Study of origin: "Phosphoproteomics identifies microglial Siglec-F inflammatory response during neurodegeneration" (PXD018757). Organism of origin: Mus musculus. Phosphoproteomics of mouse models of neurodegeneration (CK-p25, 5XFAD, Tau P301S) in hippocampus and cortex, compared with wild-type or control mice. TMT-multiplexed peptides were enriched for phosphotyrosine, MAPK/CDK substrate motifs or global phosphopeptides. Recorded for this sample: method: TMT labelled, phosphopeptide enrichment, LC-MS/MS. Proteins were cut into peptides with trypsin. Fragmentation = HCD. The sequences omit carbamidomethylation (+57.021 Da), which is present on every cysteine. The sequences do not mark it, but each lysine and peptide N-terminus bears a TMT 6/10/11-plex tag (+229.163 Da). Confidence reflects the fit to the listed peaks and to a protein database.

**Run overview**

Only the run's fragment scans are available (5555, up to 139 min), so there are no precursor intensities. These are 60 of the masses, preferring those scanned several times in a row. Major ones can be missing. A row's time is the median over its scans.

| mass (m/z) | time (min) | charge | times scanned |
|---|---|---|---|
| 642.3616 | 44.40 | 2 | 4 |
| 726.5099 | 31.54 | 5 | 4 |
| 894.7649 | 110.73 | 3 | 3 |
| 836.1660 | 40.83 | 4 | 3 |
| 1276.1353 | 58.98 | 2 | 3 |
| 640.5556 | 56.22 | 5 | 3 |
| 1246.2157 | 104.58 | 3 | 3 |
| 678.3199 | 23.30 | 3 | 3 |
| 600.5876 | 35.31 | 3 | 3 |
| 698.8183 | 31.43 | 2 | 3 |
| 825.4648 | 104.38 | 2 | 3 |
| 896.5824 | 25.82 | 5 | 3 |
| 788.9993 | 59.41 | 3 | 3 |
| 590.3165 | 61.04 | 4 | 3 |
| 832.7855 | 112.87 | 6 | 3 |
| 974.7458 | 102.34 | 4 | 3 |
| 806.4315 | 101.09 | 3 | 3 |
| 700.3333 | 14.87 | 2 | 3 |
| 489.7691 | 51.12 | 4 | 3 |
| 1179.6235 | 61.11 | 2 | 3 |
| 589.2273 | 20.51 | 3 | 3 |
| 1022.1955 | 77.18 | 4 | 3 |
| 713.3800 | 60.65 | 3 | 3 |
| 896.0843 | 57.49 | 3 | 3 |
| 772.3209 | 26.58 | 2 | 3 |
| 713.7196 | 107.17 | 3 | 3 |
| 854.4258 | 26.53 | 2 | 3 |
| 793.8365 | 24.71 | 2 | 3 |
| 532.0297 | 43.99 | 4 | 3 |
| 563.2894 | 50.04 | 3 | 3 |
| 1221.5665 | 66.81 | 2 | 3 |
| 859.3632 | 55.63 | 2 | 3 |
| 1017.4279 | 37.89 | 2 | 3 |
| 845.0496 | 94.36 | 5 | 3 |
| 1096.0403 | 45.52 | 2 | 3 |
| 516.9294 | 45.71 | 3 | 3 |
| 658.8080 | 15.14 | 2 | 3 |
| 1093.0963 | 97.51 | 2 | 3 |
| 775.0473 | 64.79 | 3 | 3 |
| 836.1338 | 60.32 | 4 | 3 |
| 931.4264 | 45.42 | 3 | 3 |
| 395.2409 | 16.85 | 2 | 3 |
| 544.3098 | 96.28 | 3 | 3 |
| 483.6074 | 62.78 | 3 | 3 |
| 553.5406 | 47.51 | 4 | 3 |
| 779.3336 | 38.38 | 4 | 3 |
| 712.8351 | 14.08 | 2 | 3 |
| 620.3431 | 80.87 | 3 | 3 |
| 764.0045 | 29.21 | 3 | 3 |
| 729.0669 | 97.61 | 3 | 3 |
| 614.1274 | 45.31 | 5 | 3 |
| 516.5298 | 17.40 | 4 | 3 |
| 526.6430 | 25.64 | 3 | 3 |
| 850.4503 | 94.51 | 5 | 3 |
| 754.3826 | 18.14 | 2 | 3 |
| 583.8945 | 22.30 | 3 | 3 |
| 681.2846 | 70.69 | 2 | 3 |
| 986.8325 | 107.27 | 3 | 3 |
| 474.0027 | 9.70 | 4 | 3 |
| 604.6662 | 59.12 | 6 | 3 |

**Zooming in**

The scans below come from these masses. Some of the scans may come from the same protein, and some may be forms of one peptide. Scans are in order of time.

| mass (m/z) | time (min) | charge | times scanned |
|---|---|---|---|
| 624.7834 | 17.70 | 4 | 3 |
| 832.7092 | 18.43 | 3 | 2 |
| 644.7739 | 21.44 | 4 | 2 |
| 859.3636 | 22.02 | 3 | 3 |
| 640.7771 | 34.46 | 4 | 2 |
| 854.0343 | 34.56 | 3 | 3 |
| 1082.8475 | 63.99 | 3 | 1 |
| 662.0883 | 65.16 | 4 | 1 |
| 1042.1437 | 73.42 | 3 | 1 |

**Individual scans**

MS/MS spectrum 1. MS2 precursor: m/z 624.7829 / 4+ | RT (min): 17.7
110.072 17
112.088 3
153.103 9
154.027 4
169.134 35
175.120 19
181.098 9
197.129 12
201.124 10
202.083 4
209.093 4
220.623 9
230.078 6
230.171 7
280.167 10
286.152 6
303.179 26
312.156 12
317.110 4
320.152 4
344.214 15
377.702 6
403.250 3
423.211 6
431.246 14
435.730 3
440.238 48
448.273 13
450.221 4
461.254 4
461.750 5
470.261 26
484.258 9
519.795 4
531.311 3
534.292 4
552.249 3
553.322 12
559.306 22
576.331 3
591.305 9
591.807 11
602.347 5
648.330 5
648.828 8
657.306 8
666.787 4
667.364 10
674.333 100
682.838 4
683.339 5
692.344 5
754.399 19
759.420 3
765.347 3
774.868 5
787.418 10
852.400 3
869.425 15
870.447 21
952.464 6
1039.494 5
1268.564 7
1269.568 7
Assignments: 110.072 imm. H; 112.088 imm. R-NH3; 169.134 int. PV-CO; 175.120 y1; 197.129 int. PV; 202.083 int. NS; 220.623 y3++; 230.078 int. DN; 230.171 intact tag; 286.152 y2-NH3; 303.179 y2; 312.156 int. PVD; 317.110 int. DNS; 344.214 b1; 377.702 y6++; 403.250 a2; 423.211 y3-NH3; 431.246 b2; 440.238 y3; 531.311 a3; 552.249 y9++; 553.322 y4; 559.306 b3; 657.306 b4-NH3; 666.787 y11++; 667.364 y5; 674.333 b4; 754.399 y6; 759.420 a5; 787.418 b5; 852.400 y7-NH3; 869.425 y7; 870.447 b6-H3PO4; 952.464 y8-CH4SO; 1039.494 y9-CH4SO; 1268.564 y11-CH4SO; 1269.568 y11-CH4SO M+1
Putative peptide: NSQDIT(ph)PVDNSM(ox)DSNIHQR 99%
Protein: Neogenin (Neo1, P97798)

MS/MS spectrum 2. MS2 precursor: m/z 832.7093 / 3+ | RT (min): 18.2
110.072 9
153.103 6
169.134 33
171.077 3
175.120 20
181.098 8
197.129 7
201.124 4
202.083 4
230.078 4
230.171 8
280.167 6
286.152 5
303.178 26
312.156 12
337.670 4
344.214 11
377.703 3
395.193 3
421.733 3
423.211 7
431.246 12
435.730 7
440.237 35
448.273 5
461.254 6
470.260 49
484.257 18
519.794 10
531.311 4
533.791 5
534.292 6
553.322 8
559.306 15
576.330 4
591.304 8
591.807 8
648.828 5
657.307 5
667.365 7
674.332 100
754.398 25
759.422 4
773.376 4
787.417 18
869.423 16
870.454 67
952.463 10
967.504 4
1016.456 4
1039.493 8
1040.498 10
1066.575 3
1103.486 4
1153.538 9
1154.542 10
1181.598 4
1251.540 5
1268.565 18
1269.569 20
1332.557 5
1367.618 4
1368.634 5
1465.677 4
The same neutral mass as scan 1, at another charge and at about the same time. The peaks in common include that scan's y1, y2, y3, y4, y5, y6, y6++ and y7.
Assignments: 110.072 imm. H; 169.134 int. PV-CO; 175.120 y1; 197.129 int. PV; 202.083 int. NS; 230.078 int. DN; 230.171 intact tag; 286.152 y2-NH3; 303.178 y2; 312.156 int. PVD; 344.214 b1; 377.703 y6++; 423.211 y3-NH3; 431.246 b2; 440.237 y3; 531.311 a3; 553.322 y4; 559.306 b3; 657.307 b4-NH3; 667.365 y5; 674.332 b4; 754.398 y6; 759.422 a5; 787.417 b5; 869.423 y7; 870.454 b6-H3PO4; 952.463 y8-CH4SO; 967.504 b7-H3PO4; 1016.456 y8; 1039.493 y9-CH4SO; 1040.498 y9-CH4SO M+1; 1066.575 b8-H3PO4; 1103.486 y9; 1153.538 y10-CH4SO; 1154.542 y10-CH4SO M+1; 1181.598 b9-H3PO4; 1268.565 y11-CH4SO; 1269.569 y11-CH4SO M+1; 1332.557 y11
Putative peptide: NSQDIT(ph)PVDNSM(ox)DSNIHQR 99%
Protein: Neogenin (Neo1, P97798)

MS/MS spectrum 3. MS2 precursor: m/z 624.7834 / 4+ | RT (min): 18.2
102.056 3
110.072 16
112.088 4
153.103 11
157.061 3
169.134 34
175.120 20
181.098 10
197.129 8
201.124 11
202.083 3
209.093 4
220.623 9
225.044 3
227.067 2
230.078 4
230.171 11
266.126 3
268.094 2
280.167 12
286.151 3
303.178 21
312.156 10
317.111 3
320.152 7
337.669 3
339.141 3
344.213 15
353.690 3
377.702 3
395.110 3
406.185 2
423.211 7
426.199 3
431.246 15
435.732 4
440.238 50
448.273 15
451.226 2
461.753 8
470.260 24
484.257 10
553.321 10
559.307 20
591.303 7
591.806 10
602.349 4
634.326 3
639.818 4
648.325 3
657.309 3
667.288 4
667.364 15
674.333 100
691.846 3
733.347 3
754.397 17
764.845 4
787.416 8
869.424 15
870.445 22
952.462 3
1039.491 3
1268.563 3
The same neutral mass as scan 2, in a different charge state and at about the same time. Recurring here: scan 2's y1, y2, y3, y4, y5, y6, y6++ and y7.
Assignments: 110.072 imm. H; 112.088 imm. R-NH3; 169.134 int. PV-CO; 175.120 y1; 197.129 int. PV; 202.083 int. NS; 220.623 y3++; 230.078 int. DN; 230.171 intact tag; 266.126 int. HQ; 286.151 y2-NH3; 303.178 y2; 312.156 int. PVD; 317.111 int. DNS; 344.213 b1; 377.702 y6++; 423.211 y3-NH3; 426.199 int. PVDN; 431.246 b2; 440.238 y3; 553.321 y4; 559.307 b3; 657.309 b4-NH3; 667.364 y5; 674.333 b4; 754.397 y6; 764.845 y13++; 787.416 b5; 869.424 y7; 952.462 y8-CH4SO; 1039.491 y9-CH4SO; 1268.563 y11-CH4SO
Putative peptide: NSQDIT(ph)PVDNSM(ox)DSNIHQR 99%
Protein: Neogenin (Neo1, P97798)

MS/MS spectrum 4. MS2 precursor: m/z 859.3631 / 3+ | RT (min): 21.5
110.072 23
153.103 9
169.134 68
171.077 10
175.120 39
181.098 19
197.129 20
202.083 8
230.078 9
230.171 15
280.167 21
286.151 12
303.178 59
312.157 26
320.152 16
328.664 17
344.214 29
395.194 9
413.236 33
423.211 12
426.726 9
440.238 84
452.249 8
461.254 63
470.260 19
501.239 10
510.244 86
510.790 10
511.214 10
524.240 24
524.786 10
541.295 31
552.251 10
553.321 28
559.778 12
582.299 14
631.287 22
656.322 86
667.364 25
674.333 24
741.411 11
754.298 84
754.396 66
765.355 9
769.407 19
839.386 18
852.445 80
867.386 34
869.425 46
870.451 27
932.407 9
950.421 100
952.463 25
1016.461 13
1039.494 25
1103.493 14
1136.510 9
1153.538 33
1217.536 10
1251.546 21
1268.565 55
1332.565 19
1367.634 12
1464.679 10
Relative to scan 2, the neutral mass is about 79.96 Da heavier. Shared peaks include that scan's y3, y4, y5, y6, y7, y8, y9 and y11. Shifted by that mass: that scan's b2 to 511.214, b4 to 754.298, b5 to 867.386.
Assignments: 110.072 imm. H; 169.134 int. PV-CO; 175.120 y1; 197.129 int. PV; 202.083 int. NS; 230.078 int. DN; 230.171 intact tag; 286.151 y2-NH3; 303.178 y2; 312.157 int. PVD; 344.214 b1; 413.236 b2-H3PO4; 423.211 y3-NH3; 440.238 y3; 511.214 b2; 541.295 b3-H3PO4; 552.251 y9++; 553.321 y4; 656.322 b4-H3PO4; 667.364 y5; 754.298 b4; 754.396 y6; 769.407 b5-H3PO4; 839.386 a5; 867.386 b5; 869.425 y7; 950.421 b6-H3PO4; 952.463 y8-CH4SO; 1016.461 y8; 1039.494 y9-CH4SO; 1103.493 y9; 1153.538 y10-CH4SO; 1217.536 y10; 1268.565 y11-CH4SO; 1332.565 y11; 1367.634 y12-CH4SO; 1464.679 y13-CH4SO
Putative peptide: NS(ph)QDIT(ph)PVDNSM(ox)DSNIHQR 99%
Protein: Neogenin (Neo1, P97798)

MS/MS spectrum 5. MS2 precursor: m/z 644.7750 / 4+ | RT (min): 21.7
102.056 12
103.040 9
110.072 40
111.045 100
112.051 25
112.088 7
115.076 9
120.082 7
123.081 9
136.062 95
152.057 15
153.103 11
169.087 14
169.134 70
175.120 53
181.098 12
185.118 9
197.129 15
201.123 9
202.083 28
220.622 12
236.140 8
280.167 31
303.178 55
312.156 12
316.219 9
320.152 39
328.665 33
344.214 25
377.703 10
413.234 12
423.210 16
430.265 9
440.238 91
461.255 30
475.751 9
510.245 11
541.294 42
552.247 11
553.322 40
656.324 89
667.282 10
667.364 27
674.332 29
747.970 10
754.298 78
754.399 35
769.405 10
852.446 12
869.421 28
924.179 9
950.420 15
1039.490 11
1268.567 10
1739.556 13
Same neutral mass as scan 4, at another charge and at about the same time. Recurring here: scan 4's y1, y2, y3, y4, y5, y6, y7 and y9++.
Assignments: 110.072 imm. H; 112.088 imm. R-NH3; 169.134 int. PV-CO; 175.120 y1; 197.129 int. PV; 202.083 int. NS; 220.622 y3++; 303.178 y2; 312.156 int. PVD; 316.219 a1; 344.214 b1; 377.703 y6++; 413.234 b2-H3PO4; 423.210 y3-NH3; 440.238 y3; 541.294 b3-H3PO4; 552.247 y9++; 553.322 y4; 656.324 b4-H3PO4; 667.364 y5; 754.298 b4; 754.399 y6; 769.405 b5-H3PO4; 869.421 y7; 950.420 b6-H3PO4; 1039.490 y9-CH4SO; 1268.567 y11-CH4SO
Putative peptide: NS(ph)QDIT(ph)PVDNSM(ox)DSNIHQR 98%
Protein: Neogenin (Neo1, P97798)

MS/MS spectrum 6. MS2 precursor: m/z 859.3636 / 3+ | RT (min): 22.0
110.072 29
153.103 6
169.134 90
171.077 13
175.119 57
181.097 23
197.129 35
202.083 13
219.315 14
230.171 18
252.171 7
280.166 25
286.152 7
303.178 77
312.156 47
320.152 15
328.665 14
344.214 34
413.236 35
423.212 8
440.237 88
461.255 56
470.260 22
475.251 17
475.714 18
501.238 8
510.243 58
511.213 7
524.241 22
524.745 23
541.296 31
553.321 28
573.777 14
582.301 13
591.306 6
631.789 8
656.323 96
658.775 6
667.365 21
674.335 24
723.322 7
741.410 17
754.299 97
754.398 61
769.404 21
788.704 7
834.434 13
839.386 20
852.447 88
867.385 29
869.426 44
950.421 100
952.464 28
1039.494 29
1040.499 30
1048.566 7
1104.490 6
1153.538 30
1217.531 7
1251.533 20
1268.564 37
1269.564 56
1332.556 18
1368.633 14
The same precursor as scan 4. Shared peaks include that scan's y2, y3, y4, y5, y6, y7, y10 and y11.
Assignments: 110.072 imm. H; 169.134 int. PV-CO; 175.119 y1; 197.129 int. PV; 202.083 int. NS; 230.171 intact tag; 286.152 y2-NH3; 303.178 y2; 312.156 int. PVD; 344.214 b1; 413.236 b2-H3PO4; 423.212 y3-NH3; 440.237 y3; 511.213 b2; 541.296 b3-H3PO4; 553.321 y4; 656.323 b4-H3PO4; 667.365 y5; 754.299 b4; 754.398 y6; 769.404 b5-H3PO4; 839.386 a5; 867.385 b5; 869.426 y7; 950.421 b6-H3PO4; 952.464 y8-CH4SO; 1039.494 y9-CH4SO; 1040.499 y9-CH4SO M+1; 1153.538 y10-CH4SO; 1217.531 y10; 1268.564 y11-CH4SO; 1269.564 y11-CH4SO M+1; 1332.556 y11
Putative peptide: NS(ph)QDIT(ph)PVDNSM(ox)DSNIHQR 99%
Protein: Neogenin (Neo1, P97798)

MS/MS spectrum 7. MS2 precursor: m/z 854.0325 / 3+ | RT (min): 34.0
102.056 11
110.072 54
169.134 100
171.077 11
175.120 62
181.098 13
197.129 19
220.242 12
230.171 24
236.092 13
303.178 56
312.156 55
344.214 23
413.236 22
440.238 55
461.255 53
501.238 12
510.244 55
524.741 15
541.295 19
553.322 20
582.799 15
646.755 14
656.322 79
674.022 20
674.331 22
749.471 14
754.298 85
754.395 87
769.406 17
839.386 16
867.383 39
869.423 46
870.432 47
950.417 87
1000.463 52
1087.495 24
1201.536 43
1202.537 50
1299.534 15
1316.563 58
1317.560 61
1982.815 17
Against scan 4, the neutral mass is about 15.99 Da lighter. The peaks in common include scan 4's b4, b5, y1, y2, y3, y4, y6 and y7. Shifted by that mass: that scan's y8 to 1000.463, y9 to 1087.495, y10 to 1201.536, y11 to 1316.563.
Assignments: 110.072 imm. H; 169.134 int. PV-CO; 175.120 y1; 197.129 int. PV; 230.171 intact tag; 303.178 y2; 312.156 int. PVD; 344.214 b1; 413.236 b2-H3PO4; 440.238 y3; 541.295 b3-H3PO4; 553.322 y4; 656.322 b4-H3PO4; 754.298 b4; 754.395 y6; 769.406 b5-H3PO4; 839.386 a5; 867.383 b5; 869.423 y7; 870.432 y7 M+1; 950.417 b6-H3PO4; 1000.463 y8; 1087.495 y9; 1201.536 y10; 1202.537 y10 M+1; 1299.534 y11-NH3; 1316.563 y11; 1317.560 y11 M+1
Putative peptide: NS(ph)QDIT(ph)PVDNSMDSNIHQR 99%
Protein: Neogenin (Neo1, P97798)

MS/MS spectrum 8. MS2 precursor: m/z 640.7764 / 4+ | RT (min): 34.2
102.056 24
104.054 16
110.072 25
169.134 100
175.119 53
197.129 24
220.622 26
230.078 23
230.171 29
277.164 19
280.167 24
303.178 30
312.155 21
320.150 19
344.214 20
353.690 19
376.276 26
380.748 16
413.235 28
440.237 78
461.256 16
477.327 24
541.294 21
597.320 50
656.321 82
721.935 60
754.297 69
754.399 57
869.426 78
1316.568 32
The same neutral mass as scan 7, in a different charge state and at about the same time. Shared peaks include scan 7's b1, b4, y1, y2, y3, y6, y7 and y11.
Assignments: 104.054 imm. M; 110.072 imm. H; 169.134 int. PV-CO; 175.119 y1; 197.129 int. PV; 220.622 y3++; 230.078 int. DN; 230.171 intact tag; 277.164 y4++; 303.178 y2; 312.155 int. PVD; 344.214 b1; 413.235 b2-H3PO4; 440.237 y3; 541.294 b3-H3PO4; 656.321 b4-H3PO4; 754.297 b4; 754.399 y6; 869.426 y7; 1316.568 y11
Putative peptide: NS(ph)QDIT(ph)PVDNSMDSNIHQR 98%
Protein: Neogenin (Neo1, P97798)

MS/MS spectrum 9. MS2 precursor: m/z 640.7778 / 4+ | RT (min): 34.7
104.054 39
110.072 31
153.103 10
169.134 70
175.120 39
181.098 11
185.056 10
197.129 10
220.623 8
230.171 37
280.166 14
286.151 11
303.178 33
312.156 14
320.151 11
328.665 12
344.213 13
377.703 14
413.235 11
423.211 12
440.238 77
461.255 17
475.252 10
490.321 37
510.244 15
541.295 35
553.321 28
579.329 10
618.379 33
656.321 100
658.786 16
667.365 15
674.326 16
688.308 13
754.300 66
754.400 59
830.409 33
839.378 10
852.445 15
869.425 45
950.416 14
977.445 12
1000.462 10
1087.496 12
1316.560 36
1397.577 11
Same precursor as scan 8. Shared peaks include scan 8's b4, y1, y2, y3, y3++, y6, y7 and y11.
Assignments: 104.054 imm. M; 110.072 imm. H; 169.134 int. PV-CO; 175.120 y1; 197.129 int. PV; 220.623 y3++; 230.171 intact tag; 286.151 y2-NH3; 303.178 y2; 312.156 int. PVD; 344.213 b1; 377.703 y6++; 413.235 b2-H3PO4; 423.211 y3-NH3; 440.238 y3; 541.295 b3-H3PO4; 553.321 y4; 656.321 b4-H3PO4; 658.786 y11++; 667.365 y5; 754.300 b4; 754.400 y6; 869.425 y7; 950.416 b6-H3PO4; 1000.462 y8; 1087.496 y9; 1316.560 y11
Putative peptide: NS(ph)QDIT(ph)PVDNSMDSNIHQR 99%
Protein: Neogenin (Neo1, P97798)

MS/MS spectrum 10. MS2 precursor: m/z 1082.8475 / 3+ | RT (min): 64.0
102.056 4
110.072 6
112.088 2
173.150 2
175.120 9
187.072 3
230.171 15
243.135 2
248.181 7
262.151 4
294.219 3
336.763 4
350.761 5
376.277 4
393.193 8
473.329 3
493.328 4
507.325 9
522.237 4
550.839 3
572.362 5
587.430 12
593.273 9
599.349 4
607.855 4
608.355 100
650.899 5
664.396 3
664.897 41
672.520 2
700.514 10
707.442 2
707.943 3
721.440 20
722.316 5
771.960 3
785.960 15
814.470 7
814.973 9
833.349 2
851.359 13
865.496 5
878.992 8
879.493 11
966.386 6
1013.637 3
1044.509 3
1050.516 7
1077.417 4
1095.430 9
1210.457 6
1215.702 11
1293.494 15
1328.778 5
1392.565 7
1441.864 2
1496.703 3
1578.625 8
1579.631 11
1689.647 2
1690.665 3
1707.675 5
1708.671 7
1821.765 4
Assignments: 102.056 imm. E; 112.088 imm. R-NH3; 175.120 y1; 187.072 int. EG; 230.171 intact tag; 243.135 int. LE; 262.151 y2; 294.219 b1++; 350.761 b2++; 393.193 y3; 507.325 b5++; 522.237 y4; 550.839 b6++; 587.430 b1; 593.273 y5; 599.349 b7-H2O++; 608.355 b7++; 664.897 b8++; 672.520 a2; 700.514 b2; 721.440 b9++; 722.316 y6; 785.960 b10++; 814.470 b11++; 814.973 b11++ M+1; 833.349 y7-H2O; 851.359 y7; 878.992 b12++; 879.493 b12++ M+1; 966.386 y8; 1013.637 b5; 1077.417 y9-H2O; 1095.430 y9; 1210.457 y10; 1215.702 b7; 1293.494 y11-H3PO4; 1328.778 b8; 1392.565 y12-H3PO4; 1441.864 b9; 1578.625 y14-H3PO4; 1579.631 y14-H3PO4 M+1; 1707.675 y15-H3PO4; 1708.671 y15-H3PO4 M+1
Putative peptide: KLPSESDLLEGEVT(ph)DEDEEAEMSR 99%
Protein: Inactive phospholipase C-like protein 1 (Plcl1, Q3USB7)

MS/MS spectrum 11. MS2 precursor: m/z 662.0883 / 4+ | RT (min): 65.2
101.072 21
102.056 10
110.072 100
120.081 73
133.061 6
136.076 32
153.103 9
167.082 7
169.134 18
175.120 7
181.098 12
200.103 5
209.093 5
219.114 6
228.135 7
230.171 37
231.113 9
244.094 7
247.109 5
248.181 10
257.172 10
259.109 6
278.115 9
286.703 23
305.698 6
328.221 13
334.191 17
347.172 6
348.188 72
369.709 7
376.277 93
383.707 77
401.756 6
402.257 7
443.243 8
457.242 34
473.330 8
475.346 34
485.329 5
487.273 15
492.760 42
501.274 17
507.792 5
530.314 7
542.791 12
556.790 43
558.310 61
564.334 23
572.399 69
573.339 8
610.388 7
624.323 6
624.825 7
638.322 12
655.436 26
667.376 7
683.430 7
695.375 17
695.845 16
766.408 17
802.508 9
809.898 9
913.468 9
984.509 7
Assignments: 101.072 imm. Q; 102.056 imm. E; 110.072 imm. H; 120.081 imm. F; 136.076 imm. Y; 200.103 int. AQ; 219.114 int. AF; 228.135 int. NL; 230.171 intact tag; 244.094 int. DQ; 278.115 int. YN; 286.703 y3++; 328.221 y4-H3PO4++; 347.172 int. FAQ; 348.188 b5++; 376.277 y1; 383.707 b6++; 401.756 y5-H3PO4++; 457.242 b7++; 475.346 y2; 487.273 b3; 492.760 b8++; 530.314 a4; 556.790 b9++; 558.310 b4; 572.399 y3; 638.322 b10++; 655.436 y4-H3PO4; 667.376 a5; 695.375 b5; 766.408 b6; 802.508 y5-H3PO4; 913.468 b7; 984.509 b8
Putative peptide: EGAAHAFAQYNLDQFT(ph)PVK 99%
Protein: F-actin-capping protein subunit alpha-2 (Capza2, P47754)

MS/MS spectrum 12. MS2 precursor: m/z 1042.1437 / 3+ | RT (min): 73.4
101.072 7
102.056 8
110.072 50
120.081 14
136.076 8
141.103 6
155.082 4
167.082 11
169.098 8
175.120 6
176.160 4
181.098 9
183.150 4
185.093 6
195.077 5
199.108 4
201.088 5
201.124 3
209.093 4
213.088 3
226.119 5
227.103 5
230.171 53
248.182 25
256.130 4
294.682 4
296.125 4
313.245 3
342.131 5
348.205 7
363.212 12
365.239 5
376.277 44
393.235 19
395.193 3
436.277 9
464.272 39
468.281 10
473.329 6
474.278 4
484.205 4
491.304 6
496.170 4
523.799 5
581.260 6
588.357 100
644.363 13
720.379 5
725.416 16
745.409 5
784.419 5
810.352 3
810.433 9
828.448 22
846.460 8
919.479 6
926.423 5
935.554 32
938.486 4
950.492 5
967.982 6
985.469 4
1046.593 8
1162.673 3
Assignments: 101.072 imm. Q; 102.056 imm. E; 110.072 imm. H; 120.081 imm. F; 136.076 imm. Y; 141.103 int. AP-CO; 169.098 int. AP; 185.093 int. PD-CO; 199.108 int. PE-CO; 209.093 int. PE-H2O; 213.088 int. PD; 226.119 int. QP; 227.103 int. PE; 230.171 intact tag; 294.682 y3++; 342.131 int. PED; 348.205 int. PLH; 363.212 y4++; 365.239 a1; 376.277 y1; 393.235 b1; 436.277 a2; 464.272 b2; 468.281 y6++; 474.278 y2-NH3; 491.304 y2; 523.799 y7-NH3++; 588.357 y3; 644.363 b4-H3PO4; 725.416 y4; 745.409 b5-H3PO4; 926.423 b6-H3PO4; 935.554 y6; 1046.593 y7-NH3; 1162.673 y8
Putative peptide: YAPT(ph)TT(ph)PS(ph)PEDGFEVQPLHPDK 55% or YAPTT(ph)T(ph)PS(ph)PEDGFEVQPLHPDK 40%
Protein: Sodium- and chloride-dependent glycine transporter 1 (Slc6a9, P28571)

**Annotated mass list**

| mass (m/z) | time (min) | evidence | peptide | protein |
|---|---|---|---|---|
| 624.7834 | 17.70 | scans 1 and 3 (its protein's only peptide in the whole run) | NSQDIT(ph)PVDNSM(ox)DSNIHQR | Neo1 (rests on one peptide) |
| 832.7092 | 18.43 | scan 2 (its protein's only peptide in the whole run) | NSQDIT(ph)PVDNSM(ox)DSNIHQR | Neo1 (rests on one peptide) |
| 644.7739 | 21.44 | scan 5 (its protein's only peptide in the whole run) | NS(ph)QDIT(ph)PVDNSM(ox)DSNIHQR | Neo1 (rests on one peptide) |
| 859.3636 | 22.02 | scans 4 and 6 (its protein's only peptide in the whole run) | NS(ph)QDIT(ph)PVDNSM(ox)DSNIHQR | Neo1 (rests on one peptide) |
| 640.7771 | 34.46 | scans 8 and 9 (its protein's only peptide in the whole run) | NS(ph)QDIT(ph)PVDNSMDSNIHQR | Neo1 (rests on one peptide) |
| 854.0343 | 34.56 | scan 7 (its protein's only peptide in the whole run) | NS(ph)QDIT(ph)PVDNSMDSNIHQR | Neo1 (rests on one peptide) |
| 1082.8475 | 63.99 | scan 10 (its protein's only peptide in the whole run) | KLPSESDLLEGEVT(ph)DEDEEAEMSR | Plcl1 (rests on one peptide) |
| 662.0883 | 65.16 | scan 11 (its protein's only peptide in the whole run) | EGAAHAFAQYNLDQFT(ph)PVK | Capza2 (rests on one peptide) |
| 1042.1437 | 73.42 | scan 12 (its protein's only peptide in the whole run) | YAPT(ph)TT(ph)PS(ph)PEDGFEVQPLHPDK (site uncertain) | Slc6a9 (rests on one peptide) |